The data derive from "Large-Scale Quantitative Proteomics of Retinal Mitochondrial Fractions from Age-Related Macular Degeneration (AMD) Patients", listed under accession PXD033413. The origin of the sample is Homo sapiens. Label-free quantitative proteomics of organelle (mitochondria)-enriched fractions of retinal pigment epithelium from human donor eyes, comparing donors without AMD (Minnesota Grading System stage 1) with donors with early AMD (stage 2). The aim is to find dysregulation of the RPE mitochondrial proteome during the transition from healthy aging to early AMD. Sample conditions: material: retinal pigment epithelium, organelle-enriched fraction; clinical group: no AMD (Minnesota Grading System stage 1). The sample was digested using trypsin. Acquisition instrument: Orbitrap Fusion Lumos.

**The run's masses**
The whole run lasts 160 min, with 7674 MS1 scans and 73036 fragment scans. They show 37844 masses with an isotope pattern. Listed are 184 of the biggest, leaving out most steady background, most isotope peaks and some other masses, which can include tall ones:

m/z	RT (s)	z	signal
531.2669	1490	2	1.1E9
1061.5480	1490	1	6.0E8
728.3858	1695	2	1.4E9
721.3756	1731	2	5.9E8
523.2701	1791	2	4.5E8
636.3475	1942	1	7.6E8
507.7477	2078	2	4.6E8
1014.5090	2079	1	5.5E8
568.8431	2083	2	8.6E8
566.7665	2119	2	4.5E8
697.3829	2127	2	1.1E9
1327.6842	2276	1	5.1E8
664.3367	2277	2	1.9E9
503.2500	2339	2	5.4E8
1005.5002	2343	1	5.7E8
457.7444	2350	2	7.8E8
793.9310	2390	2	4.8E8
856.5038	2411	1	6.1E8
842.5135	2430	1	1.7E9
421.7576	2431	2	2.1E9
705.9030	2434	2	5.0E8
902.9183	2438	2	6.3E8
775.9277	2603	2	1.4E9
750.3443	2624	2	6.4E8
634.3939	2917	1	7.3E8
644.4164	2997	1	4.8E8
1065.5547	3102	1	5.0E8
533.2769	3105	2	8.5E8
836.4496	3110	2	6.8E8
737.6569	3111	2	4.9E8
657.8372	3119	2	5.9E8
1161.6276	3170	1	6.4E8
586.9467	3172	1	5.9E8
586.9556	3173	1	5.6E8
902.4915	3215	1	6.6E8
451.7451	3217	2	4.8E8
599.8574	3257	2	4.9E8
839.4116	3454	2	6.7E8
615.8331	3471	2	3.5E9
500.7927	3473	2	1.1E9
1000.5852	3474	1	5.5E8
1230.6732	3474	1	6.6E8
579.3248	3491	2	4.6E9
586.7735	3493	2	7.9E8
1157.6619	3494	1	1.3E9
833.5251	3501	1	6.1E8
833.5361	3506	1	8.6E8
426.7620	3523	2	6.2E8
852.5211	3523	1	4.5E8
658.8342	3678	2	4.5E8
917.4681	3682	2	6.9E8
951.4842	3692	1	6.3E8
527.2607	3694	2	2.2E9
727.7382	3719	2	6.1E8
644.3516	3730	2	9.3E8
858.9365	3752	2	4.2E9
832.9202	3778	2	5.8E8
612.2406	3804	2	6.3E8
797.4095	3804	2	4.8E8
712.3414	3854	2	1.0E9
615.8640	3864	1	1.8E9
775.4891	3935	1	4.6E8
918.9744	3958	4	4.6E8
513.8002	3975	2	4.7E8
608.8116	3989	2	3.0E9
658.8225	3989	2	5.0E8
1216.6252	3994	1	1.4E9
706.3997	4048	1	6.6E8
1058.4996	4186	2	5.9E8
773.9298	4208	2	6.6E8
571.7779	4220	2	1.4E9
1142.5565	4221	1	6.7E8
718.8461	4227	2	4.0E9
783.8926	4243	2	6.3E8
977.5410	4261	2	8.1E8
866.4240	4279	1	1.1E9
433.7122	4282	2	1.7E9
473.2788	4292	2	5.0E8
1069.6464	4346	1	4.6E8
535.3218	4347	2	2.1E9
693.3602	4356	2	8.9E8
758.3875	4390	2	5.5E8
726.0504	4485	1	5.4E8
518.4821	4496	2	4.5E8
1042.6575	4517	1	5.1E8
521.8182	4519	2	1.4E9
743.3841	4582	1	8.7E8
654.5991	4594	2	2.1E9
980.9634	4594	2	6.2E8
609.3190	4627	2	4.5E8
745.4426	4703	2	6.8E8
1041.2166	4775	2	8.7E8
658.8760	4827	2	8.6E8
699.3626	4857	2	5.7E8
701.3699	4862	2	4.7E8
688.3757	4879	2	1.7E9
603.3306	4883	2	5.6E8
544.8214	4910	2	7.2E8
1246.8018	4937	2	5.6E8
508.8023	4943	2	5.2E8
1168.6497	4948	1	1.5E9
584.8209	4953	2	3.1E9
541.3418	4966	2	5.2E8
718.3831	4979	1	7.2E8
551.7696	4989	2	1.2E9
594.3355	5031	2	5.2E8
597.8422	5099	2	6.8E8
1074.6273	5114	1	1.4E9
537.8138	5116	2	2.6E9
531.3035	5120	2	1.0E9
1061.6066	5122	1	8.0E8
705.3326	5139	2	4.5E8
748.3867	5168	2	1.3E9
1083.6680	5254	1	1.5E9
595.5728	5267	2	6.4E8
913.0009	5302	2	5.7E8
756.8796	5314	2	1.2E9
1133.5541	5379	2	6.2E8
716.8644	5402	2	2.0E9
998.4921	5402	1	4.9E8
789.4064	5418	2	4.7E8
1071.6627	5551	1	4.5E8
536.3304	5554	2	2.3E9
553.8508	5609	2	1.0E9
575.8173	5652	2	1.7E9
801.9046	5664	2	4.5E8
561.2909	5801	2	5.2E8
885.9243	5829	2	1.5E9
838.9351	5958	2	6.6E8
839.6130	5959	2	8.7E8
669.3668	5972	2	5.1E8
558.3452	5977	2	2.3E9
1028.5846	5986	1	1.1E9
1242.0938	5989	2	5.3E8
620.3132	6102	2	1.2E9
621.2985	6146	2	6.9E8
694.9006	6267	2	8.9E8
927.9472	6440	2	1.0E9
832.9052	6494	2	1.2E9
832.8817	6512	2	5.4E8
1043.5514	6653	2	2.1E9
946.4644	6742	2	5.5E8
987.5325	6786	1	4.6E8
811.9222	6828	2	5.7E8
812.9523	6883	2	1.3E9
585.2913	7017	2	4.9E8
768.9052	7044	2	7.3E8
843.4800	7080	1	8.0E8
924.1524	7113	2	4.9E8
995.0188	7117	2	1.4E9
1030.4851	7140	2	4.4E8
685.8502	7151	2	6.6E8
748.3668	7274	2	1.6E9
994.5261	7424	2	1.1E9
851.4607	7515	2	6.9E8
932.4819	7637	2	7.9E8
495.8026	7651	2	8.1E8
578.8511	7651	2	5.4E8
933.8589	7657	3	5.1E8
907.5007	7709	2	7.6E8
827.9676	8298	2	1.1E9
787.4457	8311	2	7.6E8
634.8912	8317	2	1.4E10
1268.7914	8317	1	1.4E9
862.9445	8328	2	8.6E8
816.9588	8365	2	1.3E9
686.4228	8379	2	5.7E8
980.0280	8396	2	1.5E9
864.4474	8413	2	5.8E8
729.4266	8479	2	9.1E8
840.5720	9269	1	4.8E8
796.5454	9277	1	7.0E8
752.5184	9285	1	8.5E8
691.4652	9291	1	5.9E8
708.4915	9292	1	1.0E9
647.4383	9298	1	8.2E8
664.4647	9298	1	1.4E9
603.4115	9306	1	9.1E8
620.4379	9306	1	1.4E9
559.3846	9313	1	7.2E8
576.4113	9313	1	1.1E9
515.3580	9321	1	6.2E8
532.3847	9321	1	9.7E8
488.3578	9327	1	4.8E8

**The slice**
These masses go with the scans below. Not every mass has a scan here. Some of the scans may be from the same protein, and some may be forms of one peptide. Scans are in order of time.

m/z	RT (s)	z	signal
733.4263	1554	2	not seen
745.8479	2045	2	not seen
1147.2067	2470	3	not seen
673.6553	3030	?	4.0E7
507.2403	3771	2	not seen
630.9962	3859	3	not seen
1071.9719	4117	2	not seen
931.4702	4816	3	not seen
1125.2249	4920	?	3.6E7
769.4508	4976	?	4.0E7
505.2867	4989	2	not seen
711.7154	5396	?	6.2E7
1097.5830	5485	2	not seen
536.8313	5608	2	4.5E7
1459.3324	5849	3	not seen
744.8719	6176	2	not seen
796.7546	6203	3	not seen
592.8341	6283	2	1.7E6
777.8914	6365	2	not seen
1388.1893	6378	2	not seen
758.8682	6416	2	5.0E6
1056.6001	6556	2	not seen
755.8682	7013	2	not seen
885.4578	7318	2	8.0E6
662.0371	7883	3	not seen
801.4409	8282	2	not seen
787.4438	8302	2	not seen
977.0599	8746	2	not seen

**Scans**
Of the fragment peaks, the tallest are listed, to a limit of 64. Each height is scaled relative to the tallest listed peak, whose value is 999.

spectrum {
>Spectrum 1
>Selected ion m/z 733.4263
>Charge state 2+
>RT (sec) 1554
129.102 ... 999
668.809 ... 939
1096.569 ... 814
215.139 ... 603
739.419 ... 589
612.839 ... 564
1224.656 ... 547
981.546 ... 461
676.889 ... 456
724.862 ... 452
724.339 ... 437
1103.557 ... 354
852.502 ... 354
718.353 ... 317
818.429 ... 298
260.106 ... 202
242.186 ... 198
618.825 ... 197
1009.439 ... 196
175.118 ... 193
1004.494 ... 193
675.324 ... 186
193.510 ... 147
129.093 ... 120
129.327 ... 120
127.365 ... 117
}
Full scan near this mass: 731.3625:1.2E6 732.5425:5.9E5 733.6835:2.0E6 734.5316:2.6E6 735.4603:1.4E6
Leading candidate: LKKDEISVQHIR
Probability correct: 0.99
Close rivals: n/a
From: Tetratricopeptide repeat protein 19, mitochondrial (TTC19, Q6DKK2)
Marked peaks: 175.12 is y1 | 242.19 is b2 | 612.84 is y10^2 | 676.89 is y11^2 | 739.42 is y6 | 852.50 is y7 | 981.55 is y8 | 1096.57 is y9 | 1224.66 is y10

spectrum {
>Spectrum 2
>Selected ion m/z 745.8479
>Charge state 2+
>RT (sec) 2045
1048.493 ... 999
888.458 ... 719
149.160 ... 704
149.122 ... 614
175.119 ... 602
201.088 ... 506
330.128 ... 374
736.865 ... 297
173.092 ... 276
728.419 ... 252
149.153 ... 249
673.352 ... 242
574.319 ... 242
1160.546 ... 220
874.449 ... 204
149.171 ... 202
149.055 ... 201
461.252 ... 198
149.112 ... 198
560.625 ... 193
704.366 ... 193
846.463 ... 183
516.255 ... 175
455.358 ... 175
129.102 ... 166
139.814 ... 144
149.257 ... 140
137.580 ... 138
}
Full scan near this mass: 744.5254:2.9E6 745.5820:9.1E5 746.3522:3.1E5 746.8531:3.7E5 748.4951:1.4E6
Leading candidate: AEELC[+57.0215]SQVNEGVR
Probability correct: 0.99
Close rivals: n/a
From: Intersectin-1 (ITSN1, Q15811) (or a close relative)
Marked peaks: 173.09 is a2 | 175.12 is y1 | 201.09 is b2 | 330.13 is b3 | 673.35 is y6 | 888.46 is y8 | 1048.49 is y9

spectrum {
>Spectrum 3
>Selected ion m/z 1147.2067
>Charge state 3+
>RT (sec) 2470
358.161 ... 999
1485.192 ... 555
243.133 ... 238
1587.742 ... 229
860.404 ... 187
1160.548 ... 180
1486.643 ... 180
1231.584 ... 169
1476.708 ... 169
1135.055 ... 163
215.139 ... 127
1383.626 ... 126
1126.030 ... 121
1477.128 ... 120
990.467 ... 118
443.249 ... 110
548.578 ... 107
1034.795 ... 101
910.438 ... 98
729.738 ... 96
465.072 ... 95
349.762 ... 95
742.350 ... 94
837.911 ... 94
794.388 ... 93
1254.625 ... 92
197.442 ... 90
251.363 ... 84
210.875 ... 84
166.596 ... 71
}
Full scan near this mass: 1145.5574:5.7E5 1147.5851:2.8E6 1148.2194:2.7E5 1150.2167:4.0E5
Leading candidate: IEDLPTSESTVHAQEQSPSATASNVATSHSTEK
Probability correct: 0.90
Close rivals: n/a
From: Podoplanin (PDPN, Q86YL7)
Marked peaks: 215.14 is a2 | 243.13 is b2 | 358.16 is b3 | 794.39 is y16^2 | 837.91 is y17^2 | 860.40 is y8 | 1126.03 is y22-NH3^2 | 1160.55 is y11 | 1231.58 is y12 | 1485.19 is y29^2 | 1587.74 is y16

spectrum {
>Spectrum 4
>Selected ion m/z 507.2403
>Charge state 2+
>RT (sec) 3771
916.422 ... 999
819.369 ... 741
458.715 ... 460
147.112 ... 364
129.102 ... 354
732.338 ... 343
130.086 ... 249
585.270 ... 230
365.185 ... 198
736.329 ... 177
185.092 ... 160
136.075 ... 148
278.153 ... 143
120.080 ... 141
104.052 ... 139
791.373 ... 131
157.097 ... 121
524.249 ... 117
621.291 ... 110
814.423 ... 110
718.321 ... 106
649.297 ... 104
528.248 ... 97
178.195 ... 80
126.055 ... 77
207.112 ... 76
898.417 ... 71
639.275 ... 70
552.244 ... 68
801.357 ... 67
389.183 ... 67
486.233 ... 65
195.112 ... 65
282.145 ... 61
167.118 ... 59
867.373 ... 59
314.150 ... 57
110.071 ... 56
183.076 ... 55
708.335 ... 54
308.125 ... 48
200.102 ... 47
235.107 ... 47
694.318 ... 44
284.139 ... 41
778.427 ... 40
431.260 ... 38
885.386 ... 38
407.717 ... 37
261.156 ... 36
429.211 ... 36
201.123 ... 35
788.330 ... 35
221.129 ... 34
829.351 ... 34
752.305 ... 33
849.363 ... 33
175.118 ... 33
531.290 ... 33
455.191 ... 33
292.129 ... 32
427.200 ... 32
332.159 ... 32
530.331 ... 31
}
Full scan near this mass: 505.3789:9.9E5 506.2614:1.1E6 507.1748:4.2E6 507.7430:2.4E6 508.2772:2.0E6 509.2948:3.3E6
Leading candidate: PPSFGYSMK
Probability correct: 0.99
Close rivals: n/a
From: Integrin alpha-V (ITGAV, P06756)
Marked peaks: 104.05 is Imm-M | 120.08 is Imm-F | 129.10 is y1-H2O | 130.09 is y1-NH3 | 136.08 is Imm-Y | 147.11 is y1 | 157.10 is int. PS-CO | 167.12 is a2 | 185.09 is int. PS | 195.11 is b2 | 207.11 is int. SF-CO | 235.11 is int. SF | 278.15 is y2 | 282.15 is b3 | 292.13 is int. SFG | 308.13 is int. GYS | 314.15 is int. PSF-H2O | 332.16 is int. PSF | 365.19 is y3 | 389.18 is int. PSFG | 429.21 is b4 | 455.19 is int. SFGY | 458.72 is y8^2 | 486.23 is b5 | 528.25 is y4 | 552.24 is int. PSFGY | 585.27 is y5 | 639.28 is int. PSFGYS | 649.30 is b6 | 708.34 is a7 | 718.32 is b7-H2O | 732.34 is y6 | 736.33 is b7 | 801.36 is y7-H2O | 819.37 is y7 | 849.36 is b8-H2O | 867.37 is b8 | 898.42 is y8-H2O | 916.42 is y8

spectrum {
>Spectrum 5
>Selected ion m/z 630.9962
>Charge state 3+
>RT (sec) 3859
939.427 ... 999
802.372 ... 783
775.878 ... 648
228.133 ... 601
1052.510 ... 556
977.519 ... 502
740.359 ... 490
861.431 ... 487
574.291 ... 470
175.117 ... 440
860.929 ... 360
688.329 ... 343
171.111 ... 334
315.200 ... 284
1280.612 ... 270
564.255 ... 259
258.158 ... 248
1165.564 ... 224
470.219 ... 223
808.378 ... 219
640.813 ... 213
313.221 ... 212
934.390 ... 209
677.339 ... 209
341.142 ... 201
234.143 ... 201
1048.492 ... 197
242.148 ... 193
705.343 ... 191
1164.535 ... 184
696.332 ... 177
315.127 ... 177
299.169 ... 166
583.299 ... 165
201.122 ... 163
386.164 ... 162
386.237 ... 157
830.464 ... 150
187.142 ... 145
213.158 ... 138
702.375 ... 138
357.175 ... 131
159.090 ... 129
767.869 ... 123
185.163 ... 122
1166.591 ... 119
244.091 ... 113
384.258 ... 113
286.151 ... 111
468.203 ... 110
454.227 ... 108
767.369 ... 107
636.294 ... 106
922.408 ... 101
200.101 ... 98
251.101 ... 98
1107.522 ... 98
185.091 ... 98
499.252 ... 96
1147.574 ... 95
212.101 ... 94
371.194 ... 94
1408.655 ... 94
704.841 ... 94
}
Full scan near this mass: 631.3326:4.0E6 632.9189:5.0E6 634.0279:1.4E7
Leading candidate: GIGLAAQDILHNNPSSQR
Probability correct: 0.99
Close rivals: n/a
From: Magnesium transporter NIPA1 (NIPA1, Q7RTP0)
Marked peaks: 171.11 is b2 | 175.12 is y1 | 185.09 is int. PS | 200.10 is int. AQ | 212.10 is int. NP | 228.13 is b3 | 242.15 is int. GLA | 244.09 is int. QD | 286.15 is y2-NH3 | 315.13 is int. AQD | 357.18 is int. QDI | 386.16 is int. AAQD | 470.22 is y8^2 | 574.29 is y5 | 583.30 is y10^2 | 640.81 is y11^2 | 688.33 is y6 | 696.33 is y12-NH3^2 | 704.84 is y12^2 | 740.36 is y13^2 | 767.37 is y14-NH3^2 | 767.87 is y14-NH3^2+i | 775.88 is y14^2 | 802.37 is y7 | 860.93 is y16^2 | 861.43 is y16^2+i | 922.41 is y8-NH3 | 939.43 is y8 | 1052.51 is y9 | 1147.57 is y10-H2O | 1280.61 is y11

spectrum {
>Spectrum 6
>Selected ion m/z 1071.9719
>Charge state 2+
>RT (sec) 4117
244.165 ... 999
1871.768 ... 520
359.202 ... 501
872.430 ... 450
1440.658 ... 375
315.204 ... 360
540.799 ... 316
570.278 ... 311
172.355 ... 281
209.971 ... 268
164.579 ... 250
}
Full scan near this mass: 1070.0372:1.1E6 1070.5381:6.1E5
Leading candidate: IENRFPDEATC[+57.0215]MGFC[+57.0215]APK
Probability correct: 0.60
Close rivals: n/a
From: Tissue factor pathway inhibitor 2 (TFPI2, P48307), if the peptide is right
Marked peaks: 244.17 is y2 | 315.20 is y3 | 872.43 is b7

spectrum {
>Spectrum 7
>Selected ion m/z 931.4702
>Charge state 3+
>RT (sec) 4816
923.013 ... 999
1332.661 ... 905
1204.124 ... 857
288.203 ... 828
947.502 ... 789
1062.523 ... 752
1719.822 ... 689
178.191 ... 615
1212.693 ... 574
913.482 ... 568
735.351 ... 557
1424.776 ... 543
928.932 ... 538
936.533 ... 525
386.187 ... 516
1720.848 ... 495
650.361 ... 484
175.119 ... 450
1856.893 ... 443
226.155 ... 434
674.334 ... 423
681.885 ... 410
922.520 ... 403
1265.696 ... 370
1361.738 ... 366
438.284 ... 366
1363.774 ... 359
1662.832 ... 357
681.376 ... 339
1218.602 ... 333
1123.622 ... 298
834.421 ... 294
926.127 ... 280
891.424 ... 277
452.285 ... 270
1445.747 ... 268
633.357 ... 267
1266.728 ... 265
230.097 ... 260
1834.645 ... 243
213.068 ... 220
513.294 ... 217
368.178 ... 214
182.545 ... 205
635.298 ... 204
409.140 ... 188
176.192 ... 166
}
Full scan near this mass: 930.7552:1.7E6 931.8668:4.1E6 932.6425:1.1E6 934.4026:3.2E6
Leading candidate: C[+57.0215]PKPVIAAVHGGC[+57.0215]IGGGVDLVTAC[+57.0215]DIR
Probability correct: 0.90
Close rivals: n/a
From: Delta(3,5)-Delta(2,4)-dienoyl-CoA isomerase, mitochondrial (ECH1, Q13011)
Marked peaks: 175.12 is y1 | 226.16 is int. PK | 230.10 is a2 | 288.20 is y2 | 368.18 is y6^2 | 386.19 is b3 | 452.29 is int. PVIAA | 674.33 is b13^2 | 735.35 is y6 | 834.42 is y7 | 928.93 is y18^2 | 936.53 is b9 | 947.50 is y8 | 1062.52 is y9 | 1204.12 is y24^2 | 1218.60 is y11 | 1332.66 is y13 | 1445.75 is y14 | 1719.82 is y17 | 1856.89 is y18
Probably mixed in: APIRPDIVNFVHTNLR (2+), giving 438.28 is b4 | 650.36 is b6 | 1123.62 is b10 | 1212.69 is y10 | 1424.78 is y12

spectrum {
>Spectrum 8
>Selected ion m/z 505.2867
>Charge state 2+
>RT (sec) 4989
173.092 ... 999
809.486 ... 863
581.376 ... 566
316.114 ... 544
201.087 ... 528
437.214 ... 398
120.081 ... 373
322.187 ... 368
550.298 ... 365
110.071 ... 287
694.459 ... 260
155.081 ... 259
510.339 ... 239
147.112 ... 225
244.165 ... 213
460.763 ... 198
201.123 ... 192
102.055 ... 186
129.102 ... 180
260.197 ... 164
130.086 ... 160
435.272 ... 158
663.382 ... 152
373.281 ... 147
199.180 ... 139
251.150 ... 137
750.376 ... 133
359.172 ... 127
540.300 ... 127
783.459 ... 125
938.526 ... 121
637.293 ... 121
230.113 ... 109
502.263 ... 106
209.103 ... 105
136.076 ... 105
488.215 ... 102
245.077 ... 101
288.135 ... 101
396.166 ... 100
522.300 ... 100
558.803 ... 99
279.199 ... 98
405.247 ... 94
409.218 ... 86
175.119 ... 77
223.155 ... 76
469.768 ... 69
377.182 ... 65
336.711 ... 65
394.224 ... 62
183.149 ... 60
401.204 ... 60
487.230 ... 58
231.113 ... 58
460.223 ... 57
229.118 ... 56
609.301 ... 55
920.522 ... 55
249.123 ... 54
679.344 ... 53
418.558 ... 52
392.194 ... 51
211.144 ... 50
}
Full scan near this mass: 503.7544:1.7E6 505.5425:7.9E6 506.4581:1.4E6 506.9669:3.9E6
Leading candidate: AEDIAHILK
Probability correct: 0.99
Close rivals: n/a
From: Retinol-binding protein 3 (RBP3, P10745)
Marked peaks: 102.06 is Imm-E | 110.07 is Imm-H | 129.10 is y1-H2O | 130.09 is y1-NH3 | 147.11 is y1 | 173.09 is a2 | 201.09 is b2 | 201.12 is int. DI-CO | 209.10 is int. AH | 223.16 is int. HI-CO | 229.12 is int. DI | 245.08 is int. ED | 251.15 is int. HI | 260.20 is y2 | 316.11 is b3 | 322.19 is int. IAH | 373.28 is y3 | 405.25 is y7^2 | 435.27 is int. IAHI | 437.21 is int. DIAH | 460.76 is y8-H2O^2 | 469.77 is y8^2 | 510.34 is y4 | 581.38 is y5 | 609.30 is a6 | 637.29 is b6 | 694.46 is y6 | 750.38 is b7 | 809.49 is y7 | 920.52 is y8-H2O | 938.53 is y8

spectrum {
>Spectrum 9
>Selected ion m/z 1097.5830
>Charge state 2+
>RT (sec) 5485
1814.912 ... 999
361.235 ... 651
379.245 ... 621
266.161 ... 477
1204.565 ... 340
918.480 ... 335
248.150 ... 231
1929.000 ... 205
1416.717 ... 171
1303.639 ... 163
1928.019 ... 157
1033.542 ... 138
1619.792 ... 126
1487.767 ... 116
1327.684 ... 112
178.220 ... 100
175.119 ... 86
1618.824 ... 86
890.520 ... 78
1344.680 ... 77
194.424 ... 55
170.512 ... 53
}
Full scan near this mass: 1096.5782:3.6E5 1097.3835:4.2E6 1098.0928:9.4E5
Leading candidate: no confident match
Part of the spectrum fits: HKIPVMALVGNDAGWTQISR (2+), giving 175.12 is y1 | 266.16 is b2 | 379.25 is b3 | 918.48 is y8 | 1204.57 is y11 | 1303.64 is y12 | 1416.72 is y13 | 1487.77 is y14 | 1814.91 is y17

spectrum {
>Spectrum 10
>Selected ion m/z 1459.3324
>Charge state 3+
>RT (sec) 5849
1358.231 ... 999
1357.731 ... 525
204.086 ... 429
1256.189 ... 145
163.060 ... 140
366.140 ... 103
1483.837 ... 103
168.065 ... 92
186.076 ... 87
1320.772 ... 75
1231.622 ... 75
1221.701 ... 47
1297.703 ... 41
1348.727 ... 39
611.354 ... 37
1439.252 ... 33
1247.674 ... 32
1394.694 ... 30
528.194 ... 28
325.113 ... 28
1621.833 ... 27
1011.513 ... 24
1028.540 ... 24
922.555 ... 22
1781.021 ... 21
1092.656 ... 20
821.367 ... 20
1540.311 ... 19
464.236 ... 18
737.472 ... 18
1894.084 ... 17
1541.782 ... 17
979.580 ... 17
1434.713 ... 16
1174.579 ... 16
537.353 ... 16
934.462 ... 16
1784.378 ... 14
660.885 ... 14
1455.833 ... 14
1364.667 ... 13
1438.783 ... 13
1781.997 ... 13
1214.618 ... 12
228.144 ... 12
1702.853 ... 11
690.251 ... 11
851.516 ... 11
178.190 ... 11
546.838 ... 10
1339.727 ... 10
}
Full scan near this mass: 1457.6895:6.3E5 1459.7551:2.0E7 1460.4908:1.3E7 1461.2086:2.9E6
Leading candidate: ARPVITVNAGLEVYPSILNQDN[+1864.6342]K
Probability correct: 0.90
Close rivals: n/a
From: Integrin alpha-V (ITGAV, P06756)
Marked peaks: 168.07 is oxonium HexNAc-2H2O | 186.08 is oxonium HexNAc-H2O | 204.09 is oxonium HexNAc | 228.14 is b2 | 366.14 is oxonium HexHexNAc | 528.19 is oxonium Hex2HexNAc | 537.35 is b5 | 546.84 is b11^2 | 611.35 is b12^2 | 660.89 is b13^2 | 737.47 is b7 | 851.52 is b8 | 922.56 is b9 | 979.58 is b10 | 1011.51 is y9-NH3 | 1028.54 is y9 | 1092.66 is b11 | 1174.58 is y10-NH3 | 1221.70 is b12 | 1256.19 is Y0^2 | 1320.77 is b13 | 1357.73 is Y1^2 | 1358.23 is Y1^2+i | 1455.83 is a14 | 1483.84 is b14 | 1540.31 is Y3^2 | 1781.02 is b17 | 1894.08 is b18

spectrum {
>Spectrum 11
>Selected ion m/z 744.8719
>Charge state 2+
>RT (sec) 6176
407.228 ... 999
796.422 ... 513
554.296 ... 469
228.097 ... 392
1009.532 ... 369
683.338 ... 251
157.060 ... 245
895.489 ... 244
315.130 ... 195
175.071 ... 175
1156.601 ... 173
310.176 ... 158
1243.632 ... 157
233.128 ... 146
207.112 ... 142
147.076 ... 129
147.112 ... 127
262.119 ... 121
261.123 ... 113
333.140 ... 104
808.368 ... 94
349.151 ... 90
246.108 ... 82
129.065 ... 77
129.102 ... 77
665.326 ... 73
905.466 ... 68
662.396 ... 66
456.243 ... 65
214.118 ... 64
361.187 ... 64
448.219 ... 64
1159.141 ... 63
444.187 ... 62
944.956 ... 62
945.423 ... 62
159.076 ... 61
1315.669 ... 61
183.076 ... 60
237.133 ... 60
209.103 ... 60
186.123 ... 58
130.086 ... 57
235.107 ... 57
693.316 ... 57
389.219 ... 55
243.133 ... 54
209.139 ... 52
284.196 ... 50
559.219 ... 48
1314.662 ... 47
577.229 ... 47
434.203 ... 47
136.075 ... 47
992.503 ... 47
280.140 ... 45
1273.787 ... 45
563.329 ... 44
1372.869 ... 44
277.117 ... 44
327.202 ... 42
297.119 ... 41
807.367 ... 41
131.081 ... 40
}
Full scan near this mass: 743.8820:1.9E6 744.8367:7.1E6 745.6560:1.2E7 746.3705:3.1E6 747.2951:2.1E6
Leading candidate: SSASFNVIEFPYK
Probability correct: 0.99
Close rivals: n/a
From: Integrin alpha-V (ITGAV, P06756)
Marked peaks: 129.10 is y1-H2O | 130.09 is y1-NH3 | 131.08 is int. SA-CO | 136.08 is Imm-Y | 147.08 is a2 | 147.11 is y1 | 157.06 is b2-H2O | 159.08 is int. SA | 175.07 is b2 | 186.12 is int. NV-CO | 207.11 is int. SF-CO | 214.12 is int. NV | 228.10 is b3-H2O | 233.13 is int. PY-CO | 235.11 is int. SF | 243.13 is int. IE | 246.11 is b3 | 261.12 is int. PY | 262.12 is int. FN | 277.12 is int. EF | 310.18 is y2 | 315.13 is b4-H2O | 327.20 is int. NVI | 333.14 is b4 | 349.15 is int. SFN | 361.19 is int. FNV | 389.22 is y3-H2O | 407.23 is y3 | 448.22 is int. SFNV | 456.24 is int. NVIE | 554.30 is y4 | 577.23 is b6-NH3 | 665.33 is y5-H2O | 683.34 is y5 | 693.32 is b7 | 796.42 is y6 | 895.49 is y7 | 992.50 is y8-NH3 | 1009.53 is y8 | 1156.60 is y9 | 1243.63 is y10 | 1314.66 is y11 | 1315.67 is y11+i

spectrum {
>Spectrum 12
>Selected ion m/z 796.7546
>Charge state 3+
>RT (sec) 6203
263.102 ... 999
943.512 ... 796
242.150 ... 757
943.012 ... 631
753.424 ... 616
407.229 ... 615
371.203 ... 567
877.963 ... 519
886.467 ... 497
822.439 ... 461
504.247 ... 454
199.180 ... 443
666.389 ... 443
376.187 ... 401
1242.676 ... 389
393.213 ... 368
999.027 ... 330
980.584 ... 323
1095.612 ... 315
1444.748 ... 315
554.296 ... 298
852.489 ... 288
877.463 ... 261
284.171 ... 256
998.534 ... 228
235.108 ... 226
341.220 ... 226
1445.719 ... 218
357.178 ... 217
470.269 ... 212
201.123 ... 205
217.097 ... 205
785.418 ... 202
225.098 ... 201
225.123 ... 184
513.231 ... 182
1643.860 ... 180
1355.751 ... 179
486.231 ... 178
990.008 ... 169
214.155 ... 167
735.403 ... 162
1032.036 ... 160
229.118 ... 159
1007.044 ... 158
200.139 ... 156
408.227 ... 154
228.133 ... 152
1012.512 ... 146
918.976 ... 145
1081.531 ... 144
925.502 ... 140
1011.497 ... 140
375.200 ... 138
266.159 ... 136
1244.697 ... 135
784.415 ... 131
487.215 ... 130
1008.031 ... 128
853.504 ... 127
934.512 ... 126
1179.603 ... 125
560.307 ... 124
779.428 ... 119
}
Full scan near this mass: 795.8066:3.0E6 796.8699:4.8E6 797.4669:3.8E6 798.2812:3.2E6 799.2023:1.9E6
Leading candidate: FDLQIQSSNLFDKVSPVVSHK
Probability correct: 0.99
Close rivals: n/a
From: Integrin alpha-V (ITGAV, P06756)
Marked peaks: 200.14 is int. NL-CO | 201.12 is int. DL-CO | 214.16 is int. LQ-CO | 225.10 is int. SH | 228.13 is int. NL | 229.12 is int. DL | 235.11 is a2 | 242.15 is int. LQ | 263.10 is b2 | 266.16 is y2-H2O | 284.17 is y2 | 357.18 is int. DLQ | 371.20 is y3 | 375.20 is int. NLF | 376.19 is b3 | 470.27 is y4 | 486.23 is b4-H2O | 487.22 is b4-NH3 | 504.25 is b4 | 666.39 is y6 | 735.40 is y13^2 | 753.42 is y7 | 822.44 is y15^2 | 852.49 is y8 | 877.46 is y16-H2O^2 | 877.96 is y16-NH3^2 | 886.47 is y16^2 | 934.51 is y17-NH3^2 | 943.01 is y17^2 | 943.51 is y17^2+i | 980.58 is y9 | 998.53 is y18-NH3^2 | 999.03 is y18-NH3^2+i | 1007.04 is y18^2 | 1095.61 is y10 | 1242.68 is y11 | 1355.75 is y12 | 1643.86 is y15

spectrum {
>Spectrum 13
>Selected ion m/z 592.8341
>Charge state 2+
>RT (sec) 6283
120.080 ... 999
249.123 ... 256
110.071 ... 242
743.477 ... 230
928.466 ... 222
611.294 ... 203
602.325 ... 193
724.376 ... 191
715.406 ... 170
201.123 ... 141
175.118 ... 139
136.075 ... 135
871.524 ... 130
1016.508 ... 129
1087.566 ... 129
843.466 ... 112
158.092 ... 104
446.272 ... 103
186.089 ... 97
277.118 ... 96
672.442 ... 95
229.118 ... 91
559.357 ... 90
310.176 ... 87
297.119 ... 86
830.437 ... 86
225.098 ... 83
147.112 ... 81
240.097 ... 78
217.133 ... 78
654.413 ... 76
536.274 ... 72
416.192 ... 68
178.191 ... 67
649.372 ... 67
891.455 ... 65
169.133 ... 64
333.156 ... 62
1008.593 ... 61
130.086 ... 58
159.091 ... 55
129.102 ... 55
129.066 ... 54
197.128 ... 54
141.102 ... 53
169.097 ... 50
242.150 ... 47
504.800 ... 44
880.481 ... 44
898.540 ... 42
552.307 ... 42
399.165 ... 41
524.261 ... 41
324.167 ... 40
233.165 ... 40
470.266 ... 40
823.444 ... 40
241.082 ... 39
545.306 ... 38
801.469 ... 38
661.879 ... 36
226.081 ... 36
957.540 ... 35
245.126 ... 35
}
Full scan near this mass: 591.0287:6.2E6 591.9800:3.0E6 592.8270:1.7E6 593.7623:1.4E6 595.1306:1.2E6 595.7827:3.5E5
Leading candidate: DLLQLGGELAR
Probability correct: 0.99
Close rivals: n/a
From: Rootletin (CROCC, Q5TZA2)
Marked peaks: 158.09 is y1-NH3 | 175.12 is y1 | 201.12 is a2 | 229.12 is b2 | 545.31 is y5 | 602.33 is y6 | 715.41 is y7 | 843.47 is y8

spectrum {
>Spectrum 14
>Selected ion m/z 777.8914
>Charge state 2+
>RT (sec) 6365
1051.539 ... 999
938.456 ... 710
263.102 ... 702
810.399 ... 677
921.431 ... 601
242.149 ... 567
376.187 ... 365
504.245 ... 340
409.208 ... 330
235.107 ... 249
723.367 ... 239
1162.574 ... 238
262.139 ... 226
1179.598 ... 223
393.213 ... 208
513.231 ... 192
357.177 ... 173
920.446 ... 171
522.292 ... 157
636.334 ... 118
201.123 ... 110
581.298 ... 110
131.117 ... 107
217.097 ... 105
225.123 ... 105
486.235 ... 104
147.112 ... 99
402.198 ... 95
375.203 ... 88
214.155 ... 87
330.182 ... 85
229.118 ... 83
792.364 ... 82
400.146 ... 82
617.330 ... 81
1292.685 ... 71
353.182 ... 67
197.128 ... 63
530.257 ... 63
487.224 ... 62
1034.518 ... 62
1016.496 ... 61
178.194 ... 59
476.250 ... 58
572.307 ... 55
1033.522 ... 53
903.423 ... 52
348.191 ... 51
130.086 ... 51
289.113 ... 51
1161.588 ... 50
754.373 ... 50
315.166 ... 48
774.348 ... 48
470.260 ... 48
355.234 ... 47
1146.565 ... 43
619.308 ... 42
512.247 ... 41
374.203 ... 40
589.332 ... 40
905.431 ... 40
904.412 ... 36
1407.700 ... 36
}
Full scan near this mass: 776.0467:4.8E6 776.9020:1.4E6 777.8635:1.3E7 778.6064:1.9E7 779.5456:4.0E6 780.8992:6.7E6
Compared with scan 12, this peptide measures about 833.47 Da lighter. Recurring here: that scan's b2, b3 and b4. Moved by the same mass: that scan's y9 to 147.11 (y1 here), y10 to 262.14 (y2 here), y11 to 409.21 (y3 here), y15 to 810.40 (y7 here).
Leading candidate: FDLQIQSSNLFDK
Probability correct: 0.99
Close rivals: n/a
From: Integrin alpha-V (ITGAV, P06756)
Marked peaks: 130.09 is y1-NH3 | 147.11 is y1 | 201.12 is int. DL-CO | 214.16 is int. LQ-CO | 229.12 is int. DL | 235.11 is a2 | 242.15 is int. LQ | 262.14 is y2 | 263.10 is b2 | 289.11 is int. SSN | 315.17 is int. SNL | 348.19 is a3 | 353.18 is y6-H2O^2 | 355.23 is int. LQI | 357.18 is int. DLQ | 375.20 is int. NLF | 376.19 is b3 | 402.20 is int. SSNL | 409.21 is y3 | 470.26 is int. DLQI | 476.25 is a4 | 486.24 is b4-H2O | 487.22 is b4-NH3 | 504.25 is b4 | 522.29 is y4 | 581.30 is y10-H2O^2 | 589.33 is a5 | 617.33 is b5 | 619.31 is y5-NH3 | 636.33 is y5 | 723.37 is y6 | 810.40 is y7 | 920.45 is y8-H2O | 921.43 is y8-NH3 | 938.46 is y8 | 1033.52 is y9-H2O | 1034.52 is y9-NH3 | 1051.54 is y9 | 1161.59 is y10-H2O | 1162.57 is y10-NH3 | 1179.60 is y10 | 1292.69 is y11 | 1407.70 is y12

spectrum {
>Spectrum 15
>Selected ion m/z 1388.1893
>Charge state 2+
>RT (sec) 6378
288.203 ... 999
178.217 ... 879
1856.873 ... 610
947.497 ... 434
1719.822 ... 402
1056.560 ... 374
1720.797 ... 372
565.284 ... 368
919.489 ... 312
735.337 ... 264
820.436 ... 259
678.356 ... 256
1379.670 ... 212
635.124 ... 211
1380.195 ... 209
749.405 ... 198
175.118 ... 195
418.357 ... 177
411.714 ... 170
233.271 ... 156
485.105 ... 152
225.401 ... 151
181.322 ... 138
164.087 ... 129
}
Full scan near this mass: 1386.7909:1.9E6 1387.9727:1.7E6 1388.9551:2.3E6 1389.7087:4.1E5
Leading candidate: C[+39.9949]PKPVIAAVHGGC[+57.0215]IGGGVDLVTAC[+57.0215]DIR
Probability correct: 0.35
Close rivals: n/a
From: Delta(3,5)-Delta(2,4)-dienoyl-CoA isomerase, mitochondrial (ECH1, Q13011), if the peptide is right
Marked peaks: 175.12 is y1 | 288.20 is y2 | 565.28 is b5 | 678.36 is b6 | 735.34 is y6 | 749.41 is b7 | 820.44 is b8 | 919.49 is b9 | 947.50 is y8 | 1056.56 is b10 | 1379.67 is parent-NH3^2 | 1719.82 is y17 | 1856.87 is y18

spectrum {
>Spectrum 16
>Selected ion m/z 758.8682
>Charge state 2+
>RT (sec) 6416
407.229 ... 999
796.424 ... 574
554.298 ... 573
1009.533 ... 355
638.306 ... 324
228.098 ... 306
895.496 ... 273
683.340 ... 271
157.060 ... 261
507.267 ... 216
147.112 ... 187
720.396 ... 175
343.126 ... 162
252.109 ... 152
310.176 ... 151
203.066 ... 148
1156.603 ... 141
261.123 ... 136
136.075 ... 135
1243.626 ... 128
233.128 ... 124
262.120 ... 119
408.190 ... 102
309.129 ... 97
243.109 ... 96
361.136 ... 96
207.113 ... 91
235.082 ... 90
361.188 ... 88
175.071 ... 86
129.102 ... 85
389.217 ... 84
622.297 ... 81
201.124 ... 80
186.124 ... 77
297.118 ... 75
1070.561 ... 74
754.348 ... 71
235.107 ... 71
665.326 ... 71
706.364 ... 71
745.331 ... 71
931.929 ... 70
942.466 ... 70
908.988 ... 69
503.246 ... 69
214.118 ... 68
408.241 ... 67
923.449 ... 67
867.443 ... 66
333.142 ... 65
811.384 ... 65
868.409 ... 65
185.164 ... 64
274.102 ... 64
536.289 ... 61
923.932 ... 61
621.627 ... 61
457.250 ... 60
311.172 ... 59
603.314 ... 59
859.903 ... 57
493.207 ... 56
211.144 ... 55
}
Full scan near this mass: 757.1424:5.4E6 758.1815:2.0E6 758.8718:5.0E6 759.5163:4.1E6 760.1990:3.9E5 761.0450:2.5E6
Leading candidate: SSAS[+27.9949]FNVIEFPYK
Probability correct: 0.30
Close rivals: S[+27.9949]SASFNVIEFPYK (0.20); SS[+27.9949]ASFNVIEFPYK (0.20); [+27.9949]-SSASFNVIEFPYK (0.15)
These differ only in where the modification sits.
From: Integrin alpha-V (ITGAV, P06756)
Marked peaks for the leading candidate: 129.10 is y1-H2O | 136.08 is Imm-Y | 147.11 is y1 | 157.06 is b2-H2O | 175.07 is b2 | 186.12 is int. NV-CO | 214.12 is int. NV | 228.10 is b3-H2O | 233.13 is int. PY-CO | 261.12 is int. PY | 262.12 is int. FN | 274.10 is int. SAS[+27.9949] | 310.18 is y2 | 333.14 is a4 | 343.13 is b4-H2O | 361.14 is b4 | 361.19 is int. FNV | 389.22 is y3-H2O | 407.23 is y3 | 408.19 is int. FPY | 536.29 is y4-H2O | 554.30 is y4 | 665.33 is y5-H2O | 683.34 is y5 | 796.42 is y6 | 895.50 is y7 | 1009.53 is y8 | 1156.60 is y9

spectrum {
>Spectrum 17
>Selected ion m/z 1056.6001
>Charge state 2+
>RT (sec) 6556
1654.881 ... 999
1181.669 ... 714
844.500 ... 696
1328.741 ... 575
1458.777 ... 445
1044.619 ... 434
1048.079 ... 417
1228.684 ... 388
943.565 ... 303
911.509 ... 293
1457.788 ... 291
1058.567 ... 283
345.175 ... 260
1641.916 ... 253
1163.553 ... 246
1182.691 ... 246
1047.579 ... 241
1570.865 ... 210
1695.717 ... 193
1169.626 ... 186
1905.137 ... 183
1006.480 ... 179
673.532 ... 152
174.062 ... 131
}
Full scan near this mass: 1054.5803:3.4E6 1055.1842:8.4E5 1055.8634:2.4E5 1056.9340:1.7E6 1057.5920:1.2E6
Leading candidate: KTLQALEFHTVPFQLLAR
Probability correct: 0.90
Close rivals: n/a
From: Galectin-3-binding protein (LGALS3BP, Q08380)
Marked peaks: 844.50 is y7 | 943.57 is y8 | 1044.62 is y9 | 1047.58 is parent-H2O^2 | 1048.08 is parent-NH3^2 | 1169.63 is b10 | 1181.67 is y10 | 1328.74 is y11 | 1457.79 is y12 | 1570.87 is y13 | 1641.92 is y14

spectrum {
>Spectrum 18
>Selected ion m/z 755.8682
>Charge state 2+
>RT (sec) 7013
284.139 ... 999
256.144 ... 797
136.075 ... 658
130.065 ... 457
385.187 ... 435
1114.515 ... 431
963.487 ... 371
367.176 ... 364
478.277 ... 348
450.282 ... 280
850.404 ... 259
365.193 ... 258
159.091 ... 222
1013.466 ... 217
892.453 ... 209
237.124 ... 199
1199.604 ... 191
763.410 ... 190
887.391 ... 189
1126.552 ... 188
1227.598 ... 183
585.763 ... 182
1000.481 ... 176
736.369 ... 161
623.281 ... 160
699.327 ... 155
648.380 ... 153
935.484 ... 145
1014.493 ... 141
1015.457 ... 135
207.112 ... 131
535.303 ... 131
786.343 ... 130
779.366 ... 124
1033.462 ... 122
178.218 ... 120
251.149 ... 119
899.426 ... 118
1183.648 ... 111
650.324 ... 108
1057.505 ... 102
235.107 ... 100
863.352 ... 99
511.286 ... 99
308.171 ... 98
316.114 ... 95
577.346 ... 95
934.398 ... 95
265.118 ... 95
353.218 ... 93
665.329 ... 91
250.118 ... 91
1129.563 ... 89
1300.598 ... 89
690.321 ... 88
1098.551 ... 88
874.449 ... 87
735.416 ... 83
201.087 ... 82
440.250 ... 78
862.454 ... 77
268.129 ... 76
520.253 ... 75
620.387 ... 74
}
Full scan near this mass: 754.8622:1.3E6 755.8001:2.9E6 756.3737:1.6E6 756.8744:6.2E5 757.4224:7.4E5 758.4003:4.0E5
Leading candidate: unassigned

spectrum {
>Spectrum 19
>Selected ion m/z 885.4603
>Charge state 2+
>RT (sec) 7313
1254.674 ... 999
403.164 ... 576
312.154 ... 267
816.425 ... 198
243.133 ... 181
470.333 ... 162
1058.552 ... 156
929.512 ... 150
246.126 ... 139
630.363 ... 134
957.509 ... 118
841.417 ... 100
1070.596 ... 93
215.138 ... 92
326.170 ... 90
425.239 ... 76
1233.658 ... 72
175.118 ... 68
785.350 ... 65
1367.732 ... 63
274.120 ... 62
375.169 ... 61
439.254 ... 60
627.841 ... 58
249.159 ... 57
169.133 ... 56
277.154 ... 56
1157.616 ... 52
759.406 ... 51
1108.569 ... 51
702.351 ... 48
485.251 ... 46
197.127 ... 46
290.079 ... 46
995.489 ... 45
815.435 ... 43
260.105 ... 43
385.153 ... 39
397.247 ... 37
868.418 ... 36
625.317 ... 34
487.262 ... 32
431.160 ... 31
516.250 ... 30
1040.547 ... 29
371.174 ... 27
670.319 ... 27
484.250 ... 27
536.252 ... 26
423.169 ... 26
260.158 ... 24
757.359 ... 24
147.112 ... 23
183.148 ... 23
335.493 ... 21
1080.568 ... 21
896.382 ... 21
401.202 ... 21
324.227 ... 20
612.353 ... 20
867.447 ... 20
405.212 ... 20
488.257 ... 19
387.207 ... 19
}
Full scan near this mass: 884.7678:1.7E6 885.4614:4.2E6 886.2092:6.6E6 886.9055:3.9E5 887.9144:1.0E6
Leading candidate: LEC[+57.0215]LPVELGEC[+57.0215]PLLK
Probability correct: 0.99
Close rivals: n/a
From: Volume-regulated anion channel subunit LRRC8A (LRRC8A, Q8IWT6)
Marked peaks: 147.11 is y1 | 169.13 is int. PV-CO | 197.13 is int. PV | 215.14 is a2 | 243.13 is b2 | 246.13 is int. C[+57.0215]L-CO | 274.12 is int. C[+57.0215]L | 290.08 is int. EC[+57.0215] | 324.23 is int. PLL | 326.17 is int. PVE | 371.17 is int. C[+57.0215]LP | 375.17 is a3 | 385.15 is b3-H2O | 403.16 is b3 | 439.25 is int. LPVE | 470.33 is y4 | 516.25 is b4 | 625.32 is int. PVELGE | 627.84 is y11^2 | 630.36 is y5 | 759.41 is y6 | 816.43 is y7 | 841.42 is b7 | 929.51 is y8 | 1040.55 is y9-H2O | 1058.55 is y9 | 1157.62 is y10 | 1254.67 is y11

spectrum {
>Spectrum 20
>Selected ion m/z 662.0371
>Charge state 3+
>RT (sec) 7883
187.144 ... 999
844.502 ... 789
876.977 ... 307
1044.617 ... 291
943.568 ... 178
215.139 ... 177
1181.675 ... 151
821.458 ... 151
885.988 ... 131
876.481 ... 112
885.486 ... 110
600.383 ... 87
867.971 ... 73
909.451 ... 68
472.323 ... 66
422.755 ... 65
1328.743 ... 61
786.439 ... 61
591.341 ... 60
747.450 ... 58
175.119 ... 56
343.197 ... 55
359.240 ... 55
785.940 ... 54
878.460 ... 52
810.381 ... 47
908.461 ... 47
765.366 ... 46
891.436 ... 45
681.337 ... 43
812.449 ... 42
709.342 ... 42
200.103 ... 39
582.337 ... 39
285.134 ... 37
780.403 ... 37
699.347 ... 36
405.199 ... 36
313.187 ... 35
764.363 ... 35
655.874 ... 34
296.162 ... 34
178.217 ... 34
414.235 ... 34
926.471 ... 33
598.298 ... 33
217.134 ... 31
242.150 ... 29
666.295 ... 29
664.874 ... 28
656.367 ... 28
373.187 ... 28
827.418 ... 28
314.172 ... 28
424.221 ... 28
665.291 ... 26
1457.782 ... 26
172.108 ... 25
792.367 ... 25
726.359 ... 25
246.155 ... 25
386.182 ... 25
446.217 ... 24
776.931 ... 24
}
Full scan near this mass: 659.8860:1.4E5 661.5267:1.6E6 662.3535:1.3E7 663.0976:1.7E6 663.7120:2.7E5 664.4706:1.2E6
Relative to scan 17, this peptide measures about 128.10 Da lighter. Shared peaks include scan 17's y7, y8, y9, y10, y11 and y12.
Leading candidate: TLQALEFHTVPFQLLAR
Probability correct: 0.99
Close rivals: n/a
From: Galectin-3-binding protein (LGALS3BP, Q08380)
Marked peaks: 172.11 is int. QA-CO | 175.12 is y1 | 187.14 is a2 | 200.10 is int. QA | 215.14 is b2 | 242.15 is int. LQ | 246.16 is y2 | 285.13 is int. FH | 296.16 is int. ALE-H2O | 313.19 is int. LQA | 314.17 is int. ALE | 343.20 is b3 | 359.24 is y3 | 373.19 is int. PFQ | 386.18 is int. FHT | 414.24 is b4 | 422.76 is y7^2 | 472.32 is y4 | 582.34 is y10-H2O^2 | 591.34 is y10^2 | 600.38 is y5 | 655.87 is y11-H2O^2 | 664.87 is y11^2 | 747.45 is y6 | 776.93 is y13-H2O^2 | 785.94 is y13^2 | 786.44 is y13^2+i | 812.45 is y14-H2O^2 | 821.46 is y14^2 | 844.50 is y7 | 876.48 is y15-H2O^2 | 876.98 is y15-NH3^2 | 885.49 is y15^2 | 885.99 is y15^2+i | 943.57 is y8 | 1044.62 is y9 | 1181.68 is y10 | 1328.74 is y11 | 1457.78 is y12

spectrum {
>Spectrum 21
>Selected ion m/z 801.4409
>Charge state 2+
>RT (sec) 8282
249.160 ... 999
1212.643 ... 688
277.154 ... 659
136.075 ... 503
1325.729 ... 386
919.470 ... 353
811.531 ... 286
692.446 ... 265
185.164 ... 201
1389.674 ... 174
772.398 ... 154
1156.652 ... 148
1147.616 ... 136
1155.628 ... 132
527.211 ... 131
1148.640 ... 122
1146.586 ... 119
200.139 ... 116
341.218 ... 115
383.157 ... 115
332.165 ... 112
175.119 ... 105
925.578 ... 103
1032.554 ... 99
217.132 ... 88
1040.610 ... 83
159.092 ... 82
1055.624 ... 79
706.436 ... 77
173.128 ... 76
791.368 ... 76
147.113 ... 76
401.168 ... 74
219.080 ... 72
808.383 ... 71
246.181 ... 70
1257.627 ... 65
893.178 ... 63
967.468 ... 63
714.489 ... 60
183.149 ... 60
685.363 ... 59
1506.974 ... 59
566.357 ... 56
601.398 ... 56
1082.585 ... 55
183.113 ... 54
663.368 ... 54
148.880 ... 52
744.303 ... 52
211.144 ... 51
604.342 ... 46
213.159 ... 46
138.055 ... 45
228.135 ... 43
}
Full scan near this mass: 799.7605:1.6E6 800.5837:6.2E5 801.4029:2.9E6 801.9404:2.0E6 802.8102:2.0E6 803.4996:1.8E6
Leading candidate: IYIGDDNPLT[+27.9949]LIVK
Probability correct: 0.85
Close rivals: n/a
From: Integrin alpha-V (ITGAV, P06756)
Marked peaks: 136.08 is Imm-Y | 147.11 is y1 | 183.15 is int. PL-CO | 185.16 is int. IV-CO | 211.14 is int. PL | 213.16 is int. IV | 246.18 is y2 | 249.16 is a2 | 277.15 is b2 | 401.17 is int. IGDD | 566.36 is int. PLT[+27.9949]LI | 601.40 is y5 | 663.37 is y12^2 | 714.49 is y6 | 791.37 is b7 | 811.53 is y7 | 925.58 is y8 | 1040.61 is y9 | 1155.63 is y10 | 1212.64 is y11 | 1325.73 is y12

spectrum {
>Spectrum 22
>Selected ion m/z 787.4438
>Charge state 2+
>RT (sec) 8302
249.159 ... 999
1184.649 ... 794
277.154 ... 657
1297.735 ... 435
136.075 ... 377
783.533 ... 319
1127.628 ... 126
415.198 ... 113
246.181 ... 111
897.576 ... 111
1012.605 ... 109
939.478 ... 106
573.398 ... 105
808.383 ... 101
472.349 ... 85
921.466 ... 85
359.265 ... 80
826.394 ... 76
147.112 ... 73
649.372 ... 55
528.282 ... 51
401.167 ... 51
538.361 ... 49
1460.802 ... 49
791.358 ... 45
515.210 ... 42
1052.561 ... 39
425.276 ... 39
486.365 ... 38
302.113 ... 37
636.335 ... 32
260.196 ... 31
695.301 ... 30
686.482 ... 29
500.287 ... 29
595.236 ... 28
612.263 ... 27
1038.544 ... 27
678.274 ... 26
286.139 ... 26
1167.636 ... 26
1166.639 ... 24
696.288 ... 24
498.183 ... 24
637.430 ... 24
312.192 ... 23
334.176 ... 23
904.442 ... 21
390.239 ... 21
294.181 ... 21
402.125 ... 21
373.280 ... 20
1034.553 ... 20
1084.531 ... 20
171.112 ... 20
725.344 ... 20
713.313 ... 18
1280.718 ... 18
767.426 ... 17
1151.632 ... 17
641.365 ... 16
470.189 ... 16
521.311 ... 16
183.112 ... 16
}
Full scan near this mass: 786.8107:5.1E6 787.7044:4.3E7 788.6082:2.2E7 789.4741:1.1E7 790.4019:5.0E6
Against scan 21, this peptide measures about 27.99 Da lighter. The peaks in common include that scan's b2, b7, y1 and y2. Shifted by that mass: that scan's y5 to 573.40, y6 to 686.48, y7 to 783.53, y8 to 897.58, y9 to 1012.61.
Leading candidate: IYIGDDNPLTLIVK
Probability correct: 0.99
Close rivals: n/a
From: Integrin alpha-V (ITGAV, P06756)
Marked peaks: 136.08 is Imm-Y | 147.11 is y1 | 171.11 is int. IG | 246.18 is y2 | 249.16 is a2 | 277.15 is b2 | 286.14 is int. IGD | 294.18 is int. PLT-H2O | 312.19 is int. PLT | 334.18 is int. YIG | 359.27 is y3 | 390.24 is b3 | 401.17 is int. IGDD | 402.13 is int. GDDN | 425.28 is int. PLTL | 472.35 is y4 | 538.36 is int. PLTLI | 573.40 is y5 | 637.43 is int. PLTLIV | 649.37 is y12^2 | 686.48 is y6 | 783.53 is y7 | 791.36 is b7 | 897.58 is y8 | 1012.61 is y9 | 1084.53 is b10-H2O | 1127.63 is y10 | 1166.64 is y11-H2O | 1167.64 is y11-NH3 | 1184.65 is y11 | 1280.72 is y12-NH3 | 1297.74 is y12 | 1460.80 is y13

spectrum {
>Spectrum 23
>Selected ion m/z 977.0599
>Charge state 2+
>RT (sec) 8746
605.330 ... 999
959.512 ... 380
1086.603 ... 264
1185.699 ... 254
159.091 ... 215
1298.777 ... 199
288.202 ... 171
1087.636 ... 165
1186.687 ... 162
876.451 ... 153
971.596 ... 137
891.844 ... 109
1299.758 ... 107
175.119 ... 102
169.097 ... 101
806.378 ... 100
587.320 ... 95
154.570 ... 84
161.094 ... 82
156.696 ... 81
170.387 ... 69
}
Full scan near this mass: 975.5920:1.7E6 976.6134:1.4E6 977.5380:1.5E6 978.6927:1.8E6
Leading candidate: LVWQQLVDTAALVIDLR
Probability correct: 0.90
Close rivals: n/a
From: Retinol-binding protein 3 (RBP3, P10745)
Marked peaks: 159.09 is Imm-W | 175.12 is y1 | 288.20 is y2 | 971.60 is y9 | 1086.60 is y10 | 1185.70 is y11 | 1298.78 is y12

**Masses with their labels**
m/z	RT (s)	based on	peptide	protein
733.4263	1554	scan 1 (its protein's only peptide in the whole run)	LKKDEISVQHIR	TTC19 (rests on one peptide)
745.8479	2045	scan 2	AEELC[+57.0215]SQVNEGVR	ITSN1 (or a close relative)
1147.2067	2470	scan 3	IEDLPTSESTVHAQEQSPSATASNVATSHSTEK	PDPN
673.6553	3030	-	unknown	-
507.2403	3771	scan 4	PPSFGYSMK	ITGAV
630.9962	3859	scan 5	GIGLAAQDILHNNPSSQR	NIPA1
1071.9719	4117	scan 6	IENRFPDEATC[+57.0215]MGFC[+57.0215]APK (uncertain)	TFPI2, if the peptide is right
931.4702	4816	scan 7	C[+57.0215]PKPVIAAVHGGC[+57.0215]IGGGVDLVTAC[+57.0215]DIR	ECH1
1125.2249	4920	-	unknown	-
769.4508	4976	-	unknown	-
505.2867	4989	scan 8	AEDIAHILK	RBP3
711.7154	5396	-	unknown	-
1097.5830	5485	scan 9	unknown	-
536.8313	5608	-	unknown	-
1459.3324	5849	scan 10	ARPVITVNAGLEVYPSILNQDN[+1864.6342]K	ITGAV
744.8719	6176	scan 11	SSASFNVIEFPYK	ITGAV
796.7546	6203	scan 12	FDLQIQSSNLFDKVSPVVSHK	ITGAV
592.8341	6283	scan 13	DLLQLGGELAR	CROCC
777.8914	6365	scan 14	FDLQIQSSNLFDK	ITGAV
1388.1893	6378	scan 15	C[+39.9949]PKPVIAAVHGGC[+57.0215]IGGGVDLVTAC[+57.0215]DIR (only a guess)	ECH1, if the peptide is right
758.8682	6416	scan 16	SSAS[+27.9949]FNVIEFPYK (site uncertain)	ITGAV
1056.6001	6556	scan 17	KTLQALEFHTVPFQLLAR	LGALS3BP
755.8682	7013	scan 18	unknown	-
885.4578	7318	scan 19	LEC[+57.0215]LPVELGEC[+57.0215]PLLK	LRRC8A
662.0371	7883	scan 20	TLQALEFHTVPFQLLAR	LGALS3BP
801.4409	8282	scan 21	IYIGDDNPLT[+27.9949]LIVK	ITGAV
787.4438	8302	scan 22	IYIGDDNPLTLIVK	ITGAV
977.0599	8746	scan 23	LVWQQLVDTAALVIDLR	RBP3

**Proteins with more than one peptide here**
- Scans 4, 10, 11, 12, 14, 16, 21 and 22: 6 peptides of Integrin alpha-V (ITGAV, P06756). These scans cover residues 431-439, 467-489, 647-660, 743-763 and 952-964 of its 1048 residues.
- Scans 8 and 23: 2 peptides of Retinol-binding protein 3 (RBP3, P10745). These scans cover residues 239-247 and 767-783 of its 1247 residues.
- Scans 17 and 20: 2 peptides of Galectin-3-binding protein (LGALS3BP, Q08380). These scans cover residues 376-393 of its 585 residues.